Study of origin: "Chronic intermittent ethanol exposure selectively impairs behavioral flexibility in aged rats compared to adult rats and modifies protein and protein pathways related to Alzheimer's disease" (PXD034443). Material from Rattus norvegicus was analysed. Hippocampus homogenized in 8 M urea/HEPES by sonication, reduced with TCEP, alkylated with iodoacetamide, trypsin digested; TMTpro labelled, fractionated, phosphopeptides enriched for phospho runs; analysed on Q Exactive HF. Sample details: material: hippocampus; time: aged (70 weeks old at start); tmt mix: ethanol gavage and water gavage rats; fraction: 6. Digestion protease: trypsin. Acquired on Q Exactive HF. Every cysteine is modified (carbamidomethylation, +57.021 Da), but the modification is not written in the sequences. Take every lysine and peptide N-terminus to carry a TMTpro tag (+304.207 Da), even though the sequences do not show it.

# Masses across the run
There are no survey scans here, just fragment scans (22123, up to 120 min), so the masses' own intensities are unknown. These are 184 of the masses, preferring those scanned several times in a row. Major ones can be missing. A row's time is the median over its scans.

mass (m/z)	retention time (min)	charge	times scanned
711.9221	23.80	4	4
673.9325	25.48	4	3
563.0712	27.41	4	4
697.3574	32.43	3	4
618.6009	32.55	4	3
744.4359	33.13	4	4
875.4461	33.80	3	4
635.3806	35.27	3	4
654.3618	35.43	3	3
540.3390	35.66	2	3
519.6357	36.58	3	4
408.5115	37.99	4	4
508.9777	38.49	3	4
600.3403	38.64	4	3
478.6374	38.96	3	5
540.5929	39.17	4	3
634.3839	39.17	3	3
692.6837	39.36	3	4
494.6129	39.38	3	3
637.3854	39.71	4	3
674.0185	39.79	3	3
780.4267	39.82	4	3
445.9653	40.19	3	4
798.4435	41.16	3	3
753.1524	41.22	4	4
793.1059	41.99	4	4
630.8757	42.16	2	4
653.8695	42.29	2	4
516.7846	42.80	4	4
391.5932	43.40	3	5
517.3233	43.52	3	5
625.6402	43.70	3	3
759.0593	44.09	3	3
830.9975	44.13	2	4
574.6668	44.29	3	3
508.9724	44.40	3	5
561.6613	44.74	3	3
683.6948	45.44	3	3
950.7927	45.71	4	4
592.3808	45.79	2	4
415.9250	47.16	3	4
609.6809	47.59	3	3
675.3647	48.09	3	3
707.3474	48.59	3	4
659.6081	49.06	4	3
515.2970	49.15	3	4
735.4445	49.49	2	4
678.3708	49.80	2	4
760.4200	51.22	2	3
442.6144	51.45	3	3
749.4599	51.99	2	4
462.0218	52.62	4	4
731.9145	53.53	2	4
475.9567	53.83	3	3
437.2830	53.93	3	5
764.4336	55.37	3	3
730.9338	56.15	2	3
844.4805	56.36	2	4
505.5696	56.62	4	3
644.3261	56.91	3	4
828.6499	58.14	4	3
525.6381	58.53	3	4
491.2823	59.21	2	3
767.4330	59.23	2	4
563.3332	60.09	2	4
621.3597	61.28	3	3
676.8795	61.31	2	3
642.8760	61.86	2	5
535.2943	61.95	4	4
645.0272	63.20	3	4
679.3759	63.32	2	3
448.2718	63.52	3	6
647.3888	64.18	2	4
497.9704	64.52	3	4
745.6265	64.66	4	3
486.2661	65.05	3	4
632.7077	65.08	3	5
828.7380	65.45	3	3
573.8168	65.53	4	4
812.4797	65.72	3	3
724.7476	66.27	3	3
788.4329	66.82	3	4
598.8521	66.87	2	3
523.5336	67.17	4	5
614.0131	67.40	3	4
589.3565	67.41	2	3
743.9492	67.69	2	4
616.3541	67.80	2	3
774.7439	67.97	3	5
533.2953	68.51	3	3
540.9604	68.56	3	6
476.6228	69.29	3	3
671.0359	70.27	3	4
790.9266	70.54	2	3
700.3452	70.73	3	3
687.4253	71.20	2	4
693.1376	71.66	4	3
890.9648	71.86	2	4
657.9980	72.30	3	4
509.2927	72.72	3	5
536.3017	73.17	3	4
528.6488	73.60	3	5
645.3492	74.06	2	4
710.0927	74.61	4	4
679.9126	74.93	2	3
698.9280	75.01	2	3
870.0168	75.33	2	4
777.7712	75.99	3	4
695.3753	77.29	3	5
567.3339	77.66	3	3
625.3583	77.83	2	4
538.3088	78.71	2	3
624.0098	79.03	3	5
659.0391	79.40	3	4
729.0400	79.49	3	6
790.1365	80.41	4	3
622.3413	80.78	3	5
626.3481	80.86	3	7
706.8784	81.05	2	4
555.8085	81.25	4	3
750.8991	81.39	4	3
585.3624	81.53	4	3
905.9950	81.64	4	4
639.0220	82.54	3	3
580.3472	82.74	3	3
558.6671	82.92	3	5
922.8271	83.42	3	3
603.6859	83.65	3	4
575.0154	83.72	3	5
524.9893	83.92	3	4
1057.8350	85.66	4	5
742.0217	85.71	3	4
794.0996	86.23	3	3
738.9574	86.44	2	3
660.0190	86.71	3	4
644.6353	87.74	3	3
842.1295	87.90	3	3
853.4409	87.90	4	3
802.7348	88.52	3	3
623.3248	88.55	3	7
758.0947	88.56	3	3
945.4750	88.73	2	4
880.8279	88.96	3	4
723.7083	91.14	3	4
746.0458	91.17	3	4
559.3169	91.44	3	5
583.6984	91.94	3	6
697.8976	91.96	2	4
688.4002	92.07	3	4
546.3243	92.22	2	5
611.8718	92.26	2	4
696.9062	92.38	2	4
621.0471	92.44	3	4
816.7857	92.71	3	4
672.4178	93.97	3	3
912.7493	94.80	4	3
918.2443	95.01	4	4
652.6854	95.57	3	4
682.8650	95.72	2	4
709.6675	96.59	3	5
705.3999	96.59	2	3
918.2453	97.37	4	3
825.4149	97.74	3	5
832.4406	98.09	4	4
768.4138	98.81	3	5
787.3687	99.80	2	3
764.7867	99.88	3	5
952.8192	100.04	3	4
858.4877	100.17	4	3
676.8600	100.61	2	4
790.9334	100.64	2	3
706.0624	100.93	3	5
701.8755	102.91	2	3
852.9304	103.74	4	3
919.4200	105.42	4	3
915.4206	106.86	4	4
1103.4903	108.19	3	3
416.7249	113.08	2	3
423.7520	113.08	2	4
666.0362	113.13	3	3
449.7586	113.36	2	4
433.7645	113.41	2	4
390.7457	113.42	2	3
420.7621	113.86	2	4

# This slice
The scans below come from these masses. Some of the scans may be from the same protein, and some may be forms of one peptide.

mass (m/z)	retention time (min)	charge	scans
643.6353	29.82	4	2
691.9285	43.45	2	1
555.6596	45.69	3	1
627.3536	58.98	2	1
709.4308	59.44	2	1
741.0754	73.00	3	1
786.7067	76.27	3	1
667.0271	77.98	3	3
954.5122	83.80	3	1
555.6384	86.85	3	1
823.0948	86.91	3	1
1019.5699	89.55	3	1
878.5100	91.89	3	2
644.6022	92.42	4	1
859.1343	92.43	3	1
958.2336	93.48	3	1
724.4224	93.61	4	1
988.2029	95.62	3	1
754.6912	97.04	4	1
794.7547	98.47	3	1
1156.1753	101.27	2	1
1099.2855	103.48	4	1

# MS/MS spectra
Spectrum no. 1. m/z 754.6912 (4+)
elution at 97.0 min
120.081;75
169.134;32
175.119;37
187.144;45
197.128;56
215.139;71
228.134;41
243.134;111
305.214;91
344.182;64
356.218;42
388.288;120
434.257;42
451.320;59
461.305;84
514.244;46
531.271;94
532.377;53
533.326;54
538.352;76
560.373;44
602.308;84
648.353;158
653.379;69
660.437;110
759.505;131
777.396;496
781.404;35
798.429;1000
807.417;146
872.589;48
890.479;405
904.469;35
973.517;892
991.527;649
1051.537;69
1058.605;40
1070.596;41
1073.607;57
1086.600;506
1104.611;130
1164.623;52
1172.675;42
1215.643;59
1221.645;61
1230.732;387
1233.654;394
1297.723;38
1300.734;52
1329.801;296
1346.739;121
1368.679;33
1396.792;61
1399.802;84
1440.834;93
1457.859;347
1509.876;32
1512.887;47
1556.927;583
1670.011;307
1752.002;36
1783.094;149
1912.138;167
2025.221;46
Assignments: {"y1": 175.119, "y4": 531.271, "y5": 602.308, "y7": 798.429, "y8": 1230.732, "y9": 1329.801, "y10": 1457.859, "y11": 1556.927, "y12": 1670.011, "y13": 1783.094, "y14": 1912.138, "y15": 2025.221, "b1": 434.257, "b2": 533.326, "b3": 648.353, "b4": 777.396, "b5": 890.479, "b6": 991.527, "b7": 1104.611, "b8": 1233.654, "b9": 1346.739, "y4-NH3": 514.244, "y7-NH3": 781.404, "y10-NH3": 1440.834, "b6-H2O": 973.517, "b7-H2O": 1086.600, "b8-H2O": 1215.643, "int. PV-CO": 169.134, "int. LT-CO": 187.144, "int. PV": 197.128, "int. LT": 215.139, "int. VQ": 228.134, "int. EL": 243.134, "int. ELT": 344.182, "int. IEL": 356.218, "int. VK": 532.377, "int. QVK": 660.437, "int. VQVK": 759.505, "intact tag": 305.214}
Plausible peptides:
1. EVDELTIELIVQVKPVAPVCR, probability 0.99
From: Junctional adhesion molecule C (Jam3, Q68FQ2)

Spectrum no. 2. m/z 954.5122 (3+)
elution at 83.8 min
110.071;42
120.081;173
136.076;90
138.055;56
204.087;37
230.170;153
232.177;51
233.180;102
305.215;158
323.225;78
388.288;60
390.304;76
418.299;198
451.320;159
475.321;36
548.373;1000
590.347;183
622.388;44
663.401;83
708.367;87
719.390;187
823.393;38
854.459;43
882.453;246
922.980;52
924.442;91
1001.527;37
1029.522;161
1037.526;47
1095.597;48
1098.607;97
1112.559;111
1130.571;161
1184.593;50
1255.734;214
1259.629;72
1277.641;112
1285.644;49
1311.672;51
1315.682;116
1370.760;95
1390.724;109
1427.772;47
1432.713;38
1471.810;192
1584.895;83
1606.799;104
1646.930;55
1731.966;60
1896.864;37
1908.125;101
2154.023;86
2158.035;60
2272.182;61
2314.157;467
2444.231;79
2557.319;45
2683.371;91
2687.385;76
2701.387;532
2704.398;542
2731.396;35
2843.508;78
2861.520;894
Assignments: {"y1": 451.320, "y2": 548.373, "y3": 663.401, "y5": 1255.734, "y6": 1370.760, "y7": 1471.810, "y8": 1584.895, "y9": 1731.966, "y13": 2272.182, "y15": 2444.231, "b1": 418.299, "b2": 475.321, "b3": 590.347, "b4": 719.390, "b5": 882.453, "b6": 1029.522, "b7": 1130.571, "b8": 1277.641, "b9": 1390.724, "b11": 1606.799, "b14": 2314.157, "b7-H2O": 1112.559, "b8-H2O": 1259.629, "a1": 390.304, "a5": 854.459, "a6": 1001.527, "p": 2861.520, "int. DCK": 708.367, "int. DCKD": 823.393, "immonium F": 120.081, "immonium Y": 136.076, "intact tag": 305.215}
Plausible peptides:
1. IGDEYFTFITDCKDPK, probability 0.99
From: T-complex protein 1 subunit gamma (Cct3, Q6P502)

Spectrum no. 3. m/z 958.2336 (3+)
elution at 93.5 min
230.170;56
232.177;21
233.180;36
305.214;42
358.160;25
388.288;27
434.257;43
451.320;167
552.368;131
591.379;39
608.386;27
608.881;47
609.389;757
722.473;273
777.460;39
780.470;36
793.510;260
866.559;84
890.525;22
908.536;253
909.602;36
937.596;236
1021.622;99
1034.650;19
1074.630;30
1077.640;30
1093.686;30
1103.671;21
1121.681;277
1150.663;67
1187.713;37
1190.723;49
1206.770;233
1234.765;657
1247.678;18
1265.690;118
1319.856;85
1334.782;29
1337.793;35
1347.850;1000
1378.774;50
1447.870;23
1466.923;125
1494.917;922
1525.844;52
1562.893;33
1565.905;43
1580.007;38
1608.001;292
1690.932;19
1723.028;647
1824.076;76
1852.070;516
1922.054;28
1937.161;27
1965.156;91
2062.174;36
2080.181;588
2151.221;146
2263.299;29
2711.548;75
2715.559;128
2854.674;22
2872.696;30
Assignments: {"y1": 451.320, "y2": 552.368, "y3": 609.389, "y4": 722.473, "y5": 793.510, "y6": 908.536, "y7": 1021.622, "y8": 1150.663, "y9": 1265.690, "y10": 1378.774, "y11": 1525.844, "b1": 434.257, "b2": 866.559, "b3": 937.596, "b4": 1034.650, "b5": 1121.681, "b6": 1234.765, "b7": 1347.850, "b8": 1494.917, "b9": 1608.001, "b10": 1723.028, "b11": 1852.070, "b12": 1965.156, "b13": 2080.181, "b14": 2151.221, "y3-H2O": 591.379, "y6-H2O": 890.525, "y9-H2O": 1247.678, "b5-H2O": 1103.671, "b6-H2O^2": 608.881, "b13-H2O": 2062.174, "a3": 909.602, "a5": 1093.686, "a6": 1206.770, "a7": 1319.856, "a8": 1466.923, "a9": 1580.007, "a11": 1824.076, "a12": 1937.161, "p": 2872.696, "int. IDE": 358.160, "intact tag": 305.214}
Plausible peptides:
1. EKAPSIIFIDELDAIGTK, probability 0.99
From: 26S proteasome regulatory subunit 6A (Psmc3, Q63569)

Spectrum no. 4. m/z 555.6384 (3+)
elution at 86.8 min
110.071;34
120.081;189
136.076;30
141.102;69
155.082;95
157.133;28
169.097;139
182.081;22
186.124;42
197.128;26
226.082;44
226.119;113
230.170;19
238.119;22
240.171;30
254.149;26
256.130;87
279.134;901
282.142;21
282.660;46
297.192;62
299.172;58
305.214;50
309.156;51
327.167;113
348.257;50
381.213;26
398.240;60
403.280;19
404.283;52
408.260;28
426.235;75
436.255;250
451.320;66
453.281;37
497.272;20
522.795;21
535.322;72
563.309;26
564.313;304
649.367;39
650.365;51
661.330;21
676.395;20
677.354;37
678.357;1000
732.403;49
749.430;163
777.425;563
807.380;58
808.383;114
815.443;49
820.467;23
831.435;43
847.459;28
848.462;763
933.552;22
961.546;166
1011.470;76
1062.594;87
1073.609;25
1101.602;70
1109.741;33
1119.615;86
Assignments: none
Plausible peptides: none found

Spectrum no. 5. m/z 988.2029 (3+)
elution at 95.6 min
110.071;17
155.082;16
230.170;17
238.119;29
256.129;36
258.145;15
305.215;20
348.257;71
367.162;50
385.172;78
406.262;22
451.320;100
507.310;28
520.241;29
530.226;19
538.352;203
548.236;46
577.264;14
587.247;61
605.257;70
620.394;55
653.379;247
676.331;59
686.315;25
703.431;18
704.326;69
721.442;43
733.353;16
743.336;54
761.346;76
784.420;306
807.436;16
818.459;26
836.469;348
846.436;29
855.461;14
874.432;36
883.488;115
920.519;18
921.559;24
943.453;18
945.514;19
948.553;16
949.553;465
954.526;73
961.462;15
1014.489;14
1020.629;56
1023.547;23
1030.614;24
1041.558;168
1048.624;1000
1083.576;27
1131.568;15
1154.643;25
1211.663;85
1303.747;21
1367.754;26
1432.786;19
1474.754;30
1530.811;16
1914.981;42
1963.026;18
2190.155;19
Assignments: none
Plausible peptides: none found

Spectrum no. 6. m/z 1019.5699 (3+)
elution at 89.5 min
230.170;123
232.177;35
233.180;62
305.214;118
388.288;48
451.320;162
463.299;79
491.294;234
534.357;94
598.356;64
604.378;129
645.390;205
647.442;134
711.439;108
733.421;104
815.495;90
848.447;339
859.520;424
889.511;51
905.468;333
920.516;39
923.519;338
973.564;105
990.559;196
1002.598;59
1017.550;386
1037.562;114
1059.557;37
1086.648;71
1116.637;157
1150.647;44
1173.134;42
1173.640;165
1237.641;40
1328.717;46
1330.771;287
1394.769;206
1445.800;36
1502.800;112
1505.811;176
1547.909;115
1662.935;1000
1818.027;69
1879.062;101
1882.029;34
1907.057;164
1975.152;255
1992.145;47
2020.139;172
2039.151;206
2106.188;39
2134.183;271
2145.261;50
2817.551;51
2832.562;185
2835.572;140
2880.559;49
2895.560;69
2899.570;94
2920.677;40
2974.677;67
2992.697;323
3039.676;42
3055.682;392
Assignments: {"y1": 451.320, "y2": 598.356, "y3": 711.439, "y5": 923.519, "y6": 1037.562, "y7": 1150.647, "y9": 1394.769, "y12": 2039.151, "b1": 491.294, "b2": 604.378, "b3": 733.421, "b4": 848.447, "b5": 905.468, "b8": 1547.909, "b9": 1662.935, "b11": 1907.057, "b12": 2020.139, "b13": 2134.183, "b15^2": 1173.640, "y2-CH4SO": 534.357, "y3-CH4SO": 647.442, "y5-CH4SO": 859.520, "y6-CH4SO": 973.564, "y7-CH4SO": 1086.648, "y9-CH4SO": 1330.771, "y10-CH4SO": 1445.800, "y12-CH4SO": 1975.152, "y14-CH4SO": 2145.261, "a1": 463.299, "a11": 1879.062, "a12": 1992.145, "a13": 2106.188, "int. PKD": 645.390, "int. PKDPF": 889.511, "int. PKDPFL": 1002.598, "intact tag": 305.214}
Plausible peptides:
1. WIEDGIPKDPFLNPDLM(ox)K, probability 0.99
From: G protein subunit gamma 13 (Gng13, G3V8Y0)

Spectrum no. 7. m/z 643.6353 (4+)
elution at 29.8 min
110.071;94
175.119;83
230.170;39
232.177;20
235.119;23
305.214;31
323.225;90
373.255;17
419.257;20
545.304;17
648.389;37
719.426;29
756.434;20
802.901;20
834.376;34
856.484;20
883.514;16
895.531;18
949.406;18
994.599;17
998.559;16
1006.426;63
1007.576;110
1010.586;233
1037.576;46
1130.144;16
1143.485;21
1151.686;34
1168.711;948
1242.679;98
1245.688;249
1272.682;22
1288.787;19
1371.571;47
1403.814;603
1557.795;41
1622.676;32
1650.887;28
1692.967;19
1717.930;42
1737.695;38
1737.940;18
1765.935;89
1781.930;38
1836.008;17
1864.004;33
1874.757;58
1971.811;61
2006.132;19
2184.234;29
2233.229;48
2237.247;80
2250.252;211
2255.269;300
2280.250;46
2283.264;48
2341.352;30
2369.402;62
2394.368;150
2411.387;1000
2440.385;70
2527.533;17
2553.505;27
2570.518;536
Assignments: {"y1": 175.119, "y3": 373.255, "y7": 1168.711, "b3": 648.389, "b4": 719.426, "b5": 856.484, "b6": 1288.787, "b7": 1403.814, "y7-NH3": 1151.686, "int. AHKD": 756.434, "int. PHKEV": 895.531, "int. PHKEVV": 994.599, "immonium H": 110.071, "intact tag": 305.214}
Plausible peptides:
1. TLEAHKDPHKEVVR, probability 0.99
From: CLIP-associating protein 2 (Clasp2, Q99JD4)

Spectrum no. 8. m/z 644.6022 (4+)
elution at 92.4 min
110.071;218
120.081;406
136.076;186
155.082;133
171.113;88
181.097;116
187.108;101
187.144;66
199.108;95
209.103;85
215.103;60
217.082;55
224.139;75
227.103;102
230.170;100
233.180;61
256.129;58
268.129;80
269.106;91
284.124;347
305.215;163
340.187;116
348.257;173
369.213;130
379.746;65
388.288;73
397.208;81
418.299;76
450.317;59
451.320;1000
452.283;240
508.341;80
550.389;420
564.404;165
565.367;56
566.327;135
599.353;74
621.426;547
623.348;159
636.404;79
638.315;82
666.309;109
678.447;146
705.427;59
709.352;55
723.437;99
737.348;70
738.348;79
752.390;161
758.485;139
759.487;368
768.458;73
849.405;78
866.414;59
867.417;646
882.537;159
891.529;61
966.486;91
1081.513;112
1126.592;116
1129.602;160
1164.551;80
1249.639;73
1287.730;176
Assignments: {"y1": 451.320, "y2": 564.404, "y3": 678.447, "y5": 882.537, "b1": 452.283, "b2": 566.327, "b3": 623.348, "b4": 752.390, "b5": 867.417, "b6": 966.486, "b7": 1081.513, "b5-H2O": 849.405, "b8-H2O": 1164.551, "int. PTLG": 369.213, "immonium F": 120.081, "intact tag": 305.215}
Plausible peptides:
1. FNGEDVDTISPTLGFNIK, probability 0.99
From: ADP-ribosylation factor-like protein 2 (Arl2, O08697)

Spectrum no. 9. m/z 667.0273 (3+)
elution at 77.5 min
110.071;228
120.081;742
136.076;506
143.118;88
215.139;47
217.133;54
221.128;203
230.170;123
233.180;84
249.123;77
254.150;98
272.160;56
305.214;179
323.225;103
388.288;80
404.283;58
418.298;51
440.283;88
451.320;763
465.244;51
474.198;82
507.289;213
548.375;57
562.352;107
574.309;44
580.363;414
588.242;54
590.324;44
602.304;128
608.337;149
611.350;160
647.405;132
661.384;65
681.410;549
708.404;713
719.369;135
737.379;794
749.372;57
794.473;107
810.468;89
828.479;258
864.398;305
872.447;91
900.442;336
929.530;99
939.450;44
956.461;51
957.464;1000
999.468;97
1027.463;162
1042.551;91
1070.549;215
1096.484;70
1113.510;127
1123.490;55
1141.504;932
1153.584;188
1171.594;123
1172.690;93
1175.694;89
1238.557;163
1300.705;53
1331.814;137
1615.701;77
Assignments: {"y1": 451.320, "y2": 580.363, "y3": 681.410, "y4": 828.479, "y5": 929.530, "b1": 507.289, "b2": 608.337, "b3": 737.379, "b4": 900.442, "b5": 957.464, "b6": 1070.549, "b7": 1171.594, "y2-H2O": 562.352, "y4-H2O": 810.468, "b2-H2O": 590.324, "b3-H2O": 719.369, "b5-H2O": 939.450, "b7-H2O": 1153.584, "a4": 872.447, "a6": 1042.551, "int. LT": 215.139, "int. TF-CO": 221.128, "int. TF": 249.123, "int. GLT-H2O": 254.150, "int. GLT": 272.160, "immonium F": 120.081, "immonium Y": 136.076, "intact tag": 305.214}
Plausible peptides:
1. W(ox)TEYGLTFTEK, probability 0.90
From: Non-selective voltage-gated ion channel VDAC1 (Vdac1, Q9Z2L0)

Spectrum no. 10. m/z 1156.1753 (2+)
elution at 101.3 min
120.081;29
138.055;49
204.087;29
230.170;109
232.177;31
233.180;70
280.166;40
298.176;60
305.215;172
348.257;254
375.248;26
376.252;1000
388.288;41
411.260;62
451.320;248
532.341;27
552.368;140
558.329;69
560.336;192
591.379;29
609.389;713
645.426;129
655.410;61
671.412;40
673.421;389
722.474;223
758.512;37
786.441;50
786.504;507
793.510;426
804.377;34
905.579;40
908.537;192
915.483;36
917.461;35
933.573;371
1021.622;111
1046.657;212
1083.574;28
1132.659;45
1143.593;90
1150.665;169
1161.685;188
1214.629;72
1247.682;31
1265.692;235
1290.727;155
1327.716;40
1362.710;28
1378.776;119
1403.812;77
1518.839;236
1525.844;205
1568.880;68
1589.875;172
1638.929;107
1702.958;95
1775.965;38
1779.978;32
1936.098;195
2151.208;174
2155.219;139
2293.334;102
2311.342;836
Compared with scan 3, the neutral mass is about 561.34 Da lighter. Shared peaks include scan 3's y4, y5, y6, y7, y8, y9, y10 and y11. Shifted by that mass: that scan's b3 to 376.252 (b1 here), b5 to 560.336 (b3 here), b6 to 673.421 (b4 here), b7 to 786.504 (b5 here), b8 to 933.573 (b6 here).
Assignments: {"y1": 451.320, "y2": 552.368, "y3": 609.389, "y4": 722.474, "y5": 793.510, "y6": 908.537, "y7": 1021.622, "y8": 1150.665, "y9": 1265.692, "y10": 1378.776, "y11": 1525.844, "y12": 1638.929, "y15": 1936.098, "b1": 376.252, "b3": 560.336, "b4": 673.421, "b5": 786.504, "b6": 933.573, "b7": 1046.657, "b8": 1161.685, "b9": 1290.727, "b10": 1403.812, "b11": 1518.839, "b12": 1589.875, "b13": 1702.958, "y3-H2O": 591.379, "y8-H2O": 1132.659, "y9-H2O": 1247.682, "b4-H2O": 655.410, "a1": 348.257, "a3": 532.341, "a4": 645.426, "a5": 758.512, "a6": 905.579, "p": 2311.342, "int. PSI-H2O": 280.166, "int. PSI": 298.176, "int. PSII": 411.260, "int. PSIIF": 558.329, "int. PSIIFI": 671.412, "immonium F": 120.081, "intact tag": 305.215}
Plausible peptides:
1. APSIIFIDELDAIGTK, probability 0.99
From: 26S proteasome regulatory subunit 6A (Psmc3, Q63569)

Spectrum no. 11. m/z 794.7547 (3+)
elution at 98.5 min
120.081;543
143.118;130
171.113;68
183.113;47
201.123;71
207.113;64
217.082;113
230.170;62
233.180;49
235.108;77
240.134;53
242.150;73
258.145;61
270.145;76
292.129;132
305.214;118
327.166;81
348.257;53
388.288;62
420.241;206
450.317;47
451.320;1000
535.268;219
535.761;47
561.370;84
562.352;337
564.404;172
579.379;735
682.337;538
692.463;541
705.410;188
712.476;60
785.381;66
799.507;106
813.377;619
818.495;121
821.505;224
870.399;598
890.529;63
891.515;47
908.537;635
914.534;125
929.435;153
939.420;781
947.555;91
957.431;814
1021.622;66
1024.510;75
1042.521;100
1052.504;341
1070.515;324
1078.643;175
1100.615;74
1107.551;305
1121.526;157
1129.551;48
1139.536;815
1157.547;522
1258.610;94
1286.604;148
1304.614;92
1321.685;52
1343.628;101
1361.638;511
Assignments: {"y1": 451.320, "y2": 579.379, "y3": 692.463, "y4": 821.505, "y5": 908.537, "y6": 1021.622, "y7": 1078.643, "b1": 420.241, "b2": 535.268, "b3": 682.337, "b4": 813.377, "b5": 870.399, "b6": 957.431, "b7": 1070.515, "b8": 1157.547, "b9": 1304.614, "b10": 1361.638, "y2-H2O": 561.370, "y2-NH3": 562.352, "y5-H2O": 890.529, "y5-NH3": 891.515, "b6-H2O": 939.420, "b7-H2O": 1052.504, "b8-H2O": 1139.536, "b9-H2O": 1286.604, "b10-H2O": 1343.628, "a4": 785.381, "a6": 929.435, "a7": 1042.521, "a8": 1129.551, "int. GI-CO": 143.118, "int. GI": 171.113, "int. SL-H2O": 183.113, "int. SL": 201.123, "int. SF-CO": 207.113, "int. SE": 217.082, "int. SF": 235.108, "int. GSL-H2O": 240.134, "int. LQ": 242.150, "int. GSL": 258.145, "int. SFG": 292.129, "immonium F": 120.081, "intact tag": 305.214}
Plausible peptides:
1. N(deam)DFMGSLSFGISELQK, probability 0.99
From: Protein kinase C beta type (Prkcb, P68403)

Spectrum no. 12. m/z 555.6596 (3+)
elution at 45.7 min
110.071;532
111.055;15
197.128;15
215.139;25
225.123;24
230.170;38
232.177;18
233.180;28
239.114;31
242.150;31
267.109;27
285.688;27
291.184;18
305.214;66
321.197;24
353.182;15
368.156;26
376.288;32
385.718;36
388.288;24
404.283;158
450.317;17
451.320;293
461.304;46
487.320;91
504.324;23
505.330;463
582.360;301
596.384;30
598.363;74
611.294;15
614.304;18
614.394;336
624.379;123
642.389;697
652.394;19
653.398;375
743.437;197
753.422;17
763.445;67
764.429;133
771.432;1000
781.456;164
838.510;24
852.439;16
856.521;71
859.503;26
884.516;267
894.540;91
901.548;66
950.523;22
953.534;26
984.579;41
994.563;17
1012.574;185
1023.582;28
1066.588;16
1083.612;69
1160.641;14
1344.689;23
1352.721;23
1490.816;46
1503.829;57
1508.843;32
Assignments: {"y1": 451.320, "y2": 582.360, "y3": 653.398, "y4": 781.456, "y5": 894.540, "y6": 1023.582, "y7": 1160.641, "b1": 404.283, "b2": 505.330, "b3": 642.389, "b4": 771.432, "b5": 884.516, "b6": 1012.574, "b7": 1083.612, "y4-H2O": 763.445, "y4-NH3": 764.429, "b2-H2O": 487.320, "b3-H2O": 624.379, "b4-H2O": 753.422, "b6-H2O": 994.563, "b7-NH3": 1066.588, "a1": 376.288, "a3": 614.394, "a4": 743.437, "a5": 856.521, "a6": 984.579, "int. TH": 239.114, "int. LQ": 242.150, "int. HE": 267.109, "int. THE": 368.156, "immonium H": 110.071, "intact tag": 305.214}
Plausible peptides:
1. VTHELQAMK, probability 0.99
From: 26S proteasome regulatory subunit 6A (Psmc3, Q63569)

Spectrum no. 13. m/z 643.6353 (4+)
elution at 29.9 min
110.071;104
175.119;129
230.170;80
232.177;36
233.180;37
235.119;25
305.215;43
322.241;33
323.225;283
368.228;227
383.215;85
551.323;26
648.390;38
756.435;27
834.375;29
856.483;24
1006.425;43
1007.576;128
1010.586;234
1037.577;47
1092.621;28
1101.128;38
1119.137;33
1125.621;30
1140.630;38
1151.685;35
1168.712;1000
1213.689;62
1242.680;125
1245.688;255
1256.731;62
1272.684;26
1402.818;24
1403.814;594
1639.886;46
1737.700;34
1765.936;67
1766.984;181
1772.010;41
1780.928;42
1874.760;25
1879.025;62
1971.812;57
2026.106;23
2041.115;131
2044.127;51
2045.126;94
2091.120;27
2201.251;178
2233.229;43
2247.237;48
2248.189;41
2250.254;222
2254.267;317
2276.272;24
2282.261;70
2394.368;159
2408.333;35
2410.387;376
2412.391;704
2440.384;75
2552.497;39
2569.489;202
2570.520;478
Same precursor as scan 7 and at about the same time. The peaks in common include scan 7's b3, b5, b7, y1 and y7.
Assignments: {"y1": 175.119, "y7": 1168.712, "b3": 648.390, "b5": 856.483, "b7": 1403.814, "y7-NH3": 1151.685, "int. AHKD": 756.435, "immonium H": 110.071, "intact tag": 305.215}
Plausible peptides:
1. TLEAHKDPHKEVVR, probability 0.90
From: CLIP-associating protein 2 (Clasp2, Q99JD4)

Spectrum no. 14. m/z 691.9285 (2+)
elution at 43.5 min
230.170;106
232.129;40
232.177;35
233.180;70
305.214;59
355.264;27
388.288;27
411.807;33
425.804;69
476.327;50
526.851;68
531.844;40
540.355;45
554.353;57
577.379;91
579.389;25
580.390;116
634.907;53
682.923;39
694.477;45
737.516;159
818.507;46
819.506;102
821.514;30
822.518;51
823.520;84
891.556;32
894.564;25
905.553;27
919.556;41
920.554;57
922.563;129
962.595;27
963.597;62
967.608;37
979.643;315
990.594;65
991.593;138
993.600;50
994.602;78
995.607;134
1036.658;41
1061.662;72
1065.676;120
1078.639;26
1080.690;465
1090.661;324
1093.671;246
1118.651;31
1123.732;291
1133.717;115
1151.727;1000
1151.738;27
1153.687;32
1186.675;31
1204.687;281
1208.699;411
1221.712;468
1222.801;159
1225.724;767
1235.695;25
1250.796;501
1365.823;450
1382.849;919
Assignments: {"y2": 232.129, "b1": 737.516, "b3": 979.643, "b4": 1080.690, "b5": 1151.727, "b6": 1250.796, "b4-H2O^2": 531.844, "b5-H2O": 1133.717, "a5": 1123.732, "a6": 1222.801, "p-H2O^2": 682.923, "p": 1382.849, "intact tag": 305.214}
Plausible peptides:
1. KLETAVN, probability 0.90
From: Non-selective voltage-gated ion channel VDAC1 (Vdac1, Q9Z2L0)

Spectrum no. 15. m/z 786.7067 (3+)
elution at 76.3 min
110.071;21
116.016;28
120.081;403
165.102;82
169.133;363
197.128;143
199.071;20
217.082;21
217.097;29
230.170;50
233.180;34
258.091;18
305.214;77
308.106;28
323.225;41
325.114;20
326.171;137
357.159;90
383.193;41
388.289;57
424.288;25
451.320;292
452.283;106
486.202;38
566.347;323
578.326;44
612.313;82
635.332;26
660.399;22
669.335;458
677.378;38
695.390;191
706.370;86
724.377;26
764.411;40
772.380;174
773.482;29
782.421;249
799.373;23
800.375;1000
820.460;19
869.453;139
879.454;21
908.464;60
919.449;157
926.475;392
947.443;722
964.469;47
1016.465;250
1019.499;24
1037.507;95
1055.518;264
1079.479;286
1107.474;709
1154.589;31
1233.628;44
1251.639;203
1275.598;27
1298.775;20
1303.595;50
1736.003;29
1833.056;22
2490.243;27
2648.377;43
Assignments: {"y1": 451.320, "y2": 566.347, "y3": 695.390, "y4": 782.421, "y5": 869.453, "y6": 926.475, "y7": 1055.518, "y8": 1154.589, "y9": 1251.639, "b1": 452.283, "b2": 612.313, "b3": 669.335, "b4": 800.375, "b5": 947.443, "b6": 1107.474, "b8": 1303.595, "y3-H2O": 677.378, "y4-H2O": 764.411, "y6-H2O": 908.464, "y7-H2O": 1037.507, "y9-H2O": 1233.628, "a1": 424.288, "a4": 772.380, "a5": 919.449, "a6": 1079.479, "a8": 1275.598, "int. PV-CO": 169.133, "int. PV": 197.128, "int. SE-H2O": 199.071, "int. SE": 217.082, "int. CP": 258.091, "int. FC": 308.106, "int. PVE": 326.171, "int. CPV": 357.159, "int. PVEG": 383.193, "int. CPVE": 486.202, "immonium F": 120.081, "intact tag": 305.214}
Plausible peptides:
1. FCGMFCPVEGSSEN(deam)K, probability 0.99
From: Dihydropyrimidinase-related protein 2 (Dpysl2, A0A8I6ANE0)

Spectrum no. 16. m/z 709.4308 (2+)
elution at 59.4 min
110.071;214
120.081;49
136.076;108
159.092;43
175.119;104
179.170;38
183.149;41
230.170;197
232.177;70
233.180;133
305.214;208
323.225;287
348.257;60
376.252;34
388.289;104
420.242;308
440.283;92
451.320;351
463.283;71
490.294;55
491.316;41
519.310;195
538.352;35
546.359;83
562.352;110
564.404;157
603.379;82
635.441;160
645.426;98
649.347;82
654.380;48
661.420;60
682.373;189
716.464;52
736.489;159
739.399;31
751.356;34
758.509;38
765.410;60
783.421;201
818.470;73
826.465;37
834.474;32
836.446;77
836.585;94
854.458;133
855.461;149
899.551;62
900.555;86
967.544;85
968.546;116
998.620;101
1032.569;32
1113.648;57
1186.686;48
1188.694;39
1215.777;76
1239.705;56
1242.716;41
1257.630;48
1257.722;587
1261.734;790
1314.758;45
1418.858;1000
Assignments: {"y1": 451.320, "y2": 564.404, "y3": 635.441, "y4": 736.489, "y5": 899.551, "y6": 998.620, "b1": 420.242, "b2": 519.310, "b3": 682.373, "b4": 783.421, "b5": 854.458, "b6": 967.544, "b4-H2O": 765.410, "b5-H2O": 836.446, "a2": 491.316, "a3": 654.380, "a5": 826.465, "immonium Y": 136.076, "intact tag": 305.214}
Plausible peptides:
1. DVYTALK, probability 0.99
From: Spire-type actin nucleation factor 1 (Spire1, A0A0G2JZR0)

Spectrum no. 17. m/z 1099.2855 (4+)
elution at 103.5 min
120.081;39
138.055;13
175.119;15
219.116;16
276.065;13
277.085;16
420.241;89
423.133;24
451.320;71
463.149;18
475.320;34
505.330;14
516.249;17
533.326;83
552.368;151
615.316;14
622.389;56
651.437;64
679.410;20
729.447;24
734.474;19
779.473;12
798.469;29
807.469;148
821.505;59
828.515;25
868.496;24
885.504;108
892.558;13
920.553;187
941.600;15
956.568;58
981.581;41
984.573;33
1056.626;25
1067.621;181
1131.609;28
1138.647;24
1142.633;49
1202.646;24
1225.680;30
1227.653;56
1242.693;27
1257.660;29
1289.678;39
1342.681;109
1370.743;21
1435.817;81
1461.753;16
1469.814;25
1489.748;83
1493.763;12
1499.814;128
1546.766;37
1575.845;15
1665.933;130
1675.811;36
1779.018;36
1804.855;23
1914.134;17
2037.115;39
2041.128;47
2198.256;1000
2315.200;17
Assignments: none
Plausible peptides: no reliable match

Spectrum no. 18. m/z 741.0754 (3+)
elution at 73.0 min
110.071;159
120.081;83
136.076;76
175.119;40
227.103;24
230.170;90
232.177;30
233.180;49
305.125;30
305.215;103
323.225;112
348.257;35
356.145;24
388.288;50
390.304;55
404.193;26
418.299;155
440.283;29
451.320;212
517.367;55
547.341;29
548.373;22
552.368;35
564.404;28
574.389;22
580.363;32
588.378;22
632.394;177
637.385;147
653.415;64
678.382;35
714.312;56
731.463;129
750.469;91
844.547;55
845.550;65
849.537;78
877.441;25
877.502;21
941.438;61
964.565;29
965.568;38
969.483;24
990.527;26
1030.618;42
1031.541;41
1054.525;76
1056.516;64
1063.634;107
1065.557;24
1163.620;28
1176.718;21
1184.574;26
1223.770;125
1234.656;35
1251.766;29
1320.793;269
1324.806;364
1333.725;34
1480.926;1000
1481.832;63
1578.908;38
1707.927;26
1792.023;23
Assignments: {"y1": 451.320, "y2": 552.368, "y3": 653.415, "b3": 714.312, "b5": 941.438, "b6": 1054.525, "b5-CH4SO": 877.441, "b6-CH4SO": 990.527, "intact tag": 305.215}
Plausible peptides:
1. DM(ox)M(ox)LNIINSSITTK, probability 0.90
From: T-complex protein 1 subunit gamma (Cct3, Q6P502)

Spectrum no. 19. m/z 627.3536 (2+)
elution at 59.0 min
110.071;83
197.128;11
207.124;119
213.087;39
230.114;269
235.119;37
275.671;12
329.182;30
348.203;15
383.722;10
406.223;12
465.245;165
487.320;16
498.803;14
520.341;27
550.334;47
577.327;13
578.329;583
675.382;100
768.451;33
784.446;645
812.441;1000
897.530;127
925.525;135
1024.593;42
Assignments: {"y2": 230.114, "y3": 329.182, "b1": 465.245, "b2": 578.329, "b3": 675.382, "b4": 812.441, "b5": 925.525, "b6": 1024.593, "y2-NH3": 213.087, "a2": 550.334, "a4": 784.446, "a5": 897.530, "int. VP": 197.128, "int. PH-CO": 207.124, "int. PH": 235.119, "int. LPH": 348.203, "immonium H": 110.071}
Plausible peptides:
1. CLPHIVPN, probability 0.99
From: RAB11-binding protein RELCH (Relch, A0A8I5ZRA1)

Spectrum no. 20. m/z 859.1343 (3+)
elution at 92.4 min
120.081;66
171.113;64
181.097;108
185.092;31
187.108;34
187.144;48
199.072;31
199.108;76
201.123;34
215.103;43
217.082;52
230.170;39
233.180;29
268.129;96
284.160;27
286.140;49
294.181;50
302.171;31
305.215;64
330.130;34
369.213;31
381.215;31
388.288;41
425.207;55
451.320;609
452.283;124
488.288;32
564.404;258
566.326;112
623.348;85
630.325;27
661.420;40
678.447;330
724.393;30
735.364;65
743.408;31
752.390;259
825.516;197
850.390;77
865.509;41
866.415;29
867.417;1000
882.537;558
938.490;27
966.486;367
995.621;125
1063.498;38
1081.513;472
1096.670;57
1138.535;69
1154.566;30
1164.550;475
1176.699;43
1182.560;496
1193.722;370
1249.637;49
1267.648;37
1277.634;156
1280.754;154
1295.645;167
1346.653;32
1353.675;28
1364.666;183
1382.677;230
The same neutral mass as scan 8, in a different charge state and at about the same time. Shared peaks include that scan's b4, b5, b6, b7, y1, y2, y3 and y5.
Assignments: {"y1": 451.320, "y2": 564.404, "y3": 678.447, "y4": 825.516, "y5": 882.537, "y6": 995.621, "y7": 1096.670, "y8": 1193.722, "y9": 1280.754, "b1": 452.283, "b2": 566.326, "b3": 623.348, "b4": 752.390, "b5": 867.417, "b6": 966.486, "b7": 1081.513, "b8": 1182.560, "b9": 1295.645, "b10": 1382.677, "y3-NH3": 661.420, "y5-NH3": 865.509, "y8-NH3": 1176.699, "b4-NH3": 735.364, "b5-NH3": 850.390, "b7-H2O": 1063.498, "b8-H2O": 1164.550, "b9-H2O": 1277.634, "b10-H2O": 1364.666, "a4": 724.393, "a6": 938.490, "a8": 1154.566, "a9": 1267.648, "int. LG": 171.113, "int. PT-H2O": 181.097, "int. SP": 185.092, "int. DV-CO": 187.108, "int. DT-H2O": 199.072, "int. PT": 199.108, "int. IS": 201.123, "int. DV": 215.103, "int. DT": 217.082, "int. SPT-H2O": 268.129, "int. TIS-H2O": 284.160, "int. SPT": 286.140, "int. TIS": 302.171, "int. DVD": 330.130, "int. PTLG": 369.213, "int. PTLGFN": 630.325, "immonium F": 120.081, "intact tag": 305.215}
Plausible peptides:
1. FNGEDVDTISPTLGFNIK, probability 0.99
From: ADP-ribosylation factor-like protein 2 (Arl2, O08697)

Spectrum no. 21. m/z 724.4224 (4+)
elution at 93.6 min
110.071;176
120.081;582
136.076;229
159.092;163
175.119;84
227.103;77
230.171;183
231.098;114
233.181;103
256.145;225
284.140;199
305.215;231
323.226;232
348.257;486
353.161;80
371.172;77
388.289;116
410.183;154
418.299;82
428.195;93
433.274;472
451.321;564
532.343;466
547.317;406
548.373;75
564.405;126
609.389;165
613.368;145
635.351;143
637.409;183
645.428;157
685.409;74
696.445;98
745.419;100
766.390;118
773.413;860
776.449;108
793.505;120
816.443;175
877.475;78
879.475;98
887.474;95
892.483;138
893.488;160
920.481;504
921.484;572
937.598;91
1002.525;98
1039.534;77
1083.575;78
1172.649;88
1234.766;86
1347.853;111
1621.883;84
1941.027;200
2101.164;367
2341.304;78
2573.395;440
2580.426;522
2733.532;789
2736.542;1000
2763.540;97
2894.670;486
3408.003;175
Assignments: {"y1": 451.321, "y3": 609.389, "y5": 793.505, "y8": 1172.649, "b3": 937.598, "b6": 1234.766, "b7": 1347.853, "p": 2894.670, "immonium F": 120.081, "intact tag": 305.215}
Plausible peptides:
1. EKAPSIIFIDELDAIGTK with a sodium ion in place of a proton (+21.982 Da); the site is not settled, probability 0.40
From: 26S proteasome regulatory subunit 6A (Psmc3, Q63569), if the peptide is right

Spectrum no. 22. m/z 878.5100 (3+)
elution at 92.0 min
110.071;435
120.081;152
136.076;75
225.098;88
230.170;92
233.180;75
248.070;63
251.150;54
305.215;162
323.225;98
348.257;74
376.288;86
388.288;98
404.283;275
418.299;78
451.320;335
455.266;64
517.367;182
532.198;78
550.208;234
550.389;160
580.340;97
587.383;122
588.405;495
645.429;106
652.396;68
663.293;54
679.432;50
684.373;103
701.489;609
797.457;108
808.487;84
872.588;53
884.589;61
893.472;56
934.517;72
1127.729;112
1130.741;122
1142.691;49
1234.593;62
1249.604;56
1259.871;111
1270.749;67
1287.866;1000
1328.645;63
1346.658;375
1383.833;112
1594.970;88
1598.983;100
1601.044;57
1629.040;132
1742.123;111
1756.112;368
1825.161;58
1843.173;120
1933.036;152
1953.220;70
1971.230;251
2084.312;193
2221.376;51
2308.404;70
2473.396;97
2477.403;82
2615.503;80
Assignments: {"y4": 550.208, "y5": 663.293, "y10": 1249.604, "y11": 1346.658, "y14": 1933.036, "b1": 404.283, "b2": 517.367, "b3": 588.405, "b4": 701.489, "b7": 1287.866, "b10": 1629.040, "b11": 1742.123, "b12": 1843.173, "b13": 1971.230, "b14": 2084.312, "b15": 2221.376, "b16": 2308.404, "y4-H2O": 532.198, "y11-H2O": 1328.645, "b12-H2O": 1825.161, "b13-H2O": 1953.220, "a1": 376.288, "a7": 1259.871, "a10": 1601.044, "int. HS": 225.098, "int. SC": 248.070, "int. LH": 251.150, "int. PPFL": 455.266, "int. PGK": 587.383, "int. PPFLTQ": 684.373, "immonium H": 110.071, "immonium F": 120.081, "intact tag": 305.215}
Plausible peptides:
1. VLALPGKPPFLTQLHSCF, probability 0.99
From: Protein kinase C beta type (Prkcb, P68403)

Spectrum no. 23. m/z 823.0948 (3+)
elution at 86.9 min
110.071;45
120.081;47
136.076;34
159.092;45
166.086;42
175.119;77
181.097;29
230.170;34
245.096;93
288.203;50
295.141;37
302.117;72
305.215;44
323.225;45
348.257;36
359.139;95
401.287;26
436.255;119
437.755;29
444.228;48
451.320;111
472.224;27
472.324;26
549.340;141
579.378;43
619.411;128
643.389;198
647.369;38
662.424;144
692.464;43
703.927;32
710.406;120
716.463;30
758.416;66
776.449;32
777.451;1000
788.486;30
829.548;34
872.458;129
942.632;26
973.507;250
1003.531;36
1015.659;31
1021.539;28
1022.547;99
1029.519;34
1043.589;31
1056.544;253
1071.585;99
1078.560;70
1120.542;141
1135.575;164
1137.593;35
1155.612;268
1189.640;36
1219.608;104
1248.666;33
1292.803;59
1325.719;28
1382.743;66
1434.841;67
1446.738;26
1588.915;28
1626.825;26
Assignments: {"y1": 175.119, "y2": 288.203, "y3": 401.287, "y4": 472.324, "y6": 643.389, "y7": 758.416, "y8": 872.458, "y9": 973.507, "y10": 1120.542, "y11": 1219.608, "y14": 1446.738, "b1": 436.255, "b2": 549.340, "b3": 662.424, "b4": 777.451, "b6": 1021.539, "b7": 1078.560, "b8": 1135.575, "b9": 1248.666, "y10-CH4SO": 1056.544, "y11-CH4SO": 1155.612, "y13-CH4SO": 1325.719, "y14-CH4SO": 1382.743, "y16-CH4SO": 1626.825, "b6-H2O": 1003.531, "b8-CH4SO": 1071.585, "int. PM(ox)": 245.096, "int. PM(ox)G": 302.117, "int. PM(ox)GG": 359.139, "int. PM(ox)GGI": 472.224, "intact tag": 305.215}
Plausible peptides:
1. MLLDPM(ox)GGIVM(ox)TNDGNAILR, probability 0.99
From: T-complex protein 1 subunit gamma (Cct3, Q6P502)

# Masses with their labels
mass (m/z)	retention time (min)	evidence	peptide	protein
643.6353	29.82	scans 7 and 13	TLEAHKDPHKEVVR	Clasp2
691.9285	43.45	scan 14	KLETAVN	Vdac1
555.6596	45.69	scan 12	VTHELQAMK	Psmc3
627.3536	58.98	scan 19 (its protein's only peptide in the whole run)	CLPHIVPN	Relch (rests on one peptide)
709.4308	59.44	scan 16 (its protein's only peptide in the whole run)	DVYTALK	Spire1 (rests on one peptide)
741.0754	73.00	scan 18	DM(ox)M(ox)LNIINSSITTK	Cct3
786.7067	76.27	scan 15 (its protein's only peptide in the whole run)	FCGMFCPVEGSSEN(deam)K	Dpysl2 (rests on one peptide)
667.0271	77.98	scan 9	W(ox)TEYGLTFTEK	Vdac1
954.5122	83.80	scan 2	IGDEYFTFITDCKDPK	Cct3
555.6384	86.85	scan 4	unknown	-
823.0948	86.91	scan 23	MLLDPM(ox)GGIVM(ox)TNDGNAILR	Cct3
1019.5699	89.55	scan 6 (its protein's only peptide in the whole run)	WIEDGIPKDPFLNPDLM(ox)K	Gng13 (rests on one peptide)
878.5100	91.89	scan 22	VLALPGKPPFLTQLHSCF	Prkcb
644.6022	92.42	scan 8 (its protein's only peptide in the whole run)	FNGEDVDTISPTLGFNIK	Arl2 (rests on one peptide)
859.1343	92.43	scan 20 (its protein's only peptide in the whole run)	FNGEDVDTISPTLGFNIK	Arl2 (rests on one peptide)
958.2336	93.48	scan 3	EKAPSIIFIDELDAIGTK	Psmc3
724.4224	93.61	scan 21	EKAPSIIFIDELDAIGTK, carrying a sodium ion in place of a proton (+21.982 Da) at an undetermined site (only a guess)	Psmc3, if the peptide is right
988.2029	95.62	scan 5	unknown	-
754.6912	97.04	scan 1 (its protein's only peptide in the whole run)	EVDELTIELIVQVKPVAPVCR	Jam3 (rests on one peptide)
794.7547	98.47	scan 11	N(deam)DFMGSLSFGISELQK	Prkcb
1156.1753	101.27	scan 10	APSIIFIDELDAIGTK	Psmc3
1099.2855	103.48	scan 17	unknown	-

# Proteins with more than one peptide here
- Scans 2, 18 and 23: 3 peptides of T-complex protein 1 subunit gamma (Cct3, Q6P502). These scans cover residues 49-68, 150-163 and 355-370 of its 545 residues.
- Scans 3, 10 and 12: 3 peptides of 26S proteasome regulatory subunit 6A (Psmc3, Q63569). These scans cover residues 62-70 and 277-294 of its 439 residues. Scan 21 may belong here too.
- Scans 9 and 14: 2 peptides of Non-selective voltage-gated ion channel VDAC1 (Vdac1, Q9Z2L0). These scans cover residues 64-74 and 201-207 of its 283 residues.
- Scans 11 and 22: 2 peptides of Protein kinase C beta type (Prkcb, P68403). These scans cover residues 253-268 and 393-410 of its 671 residues.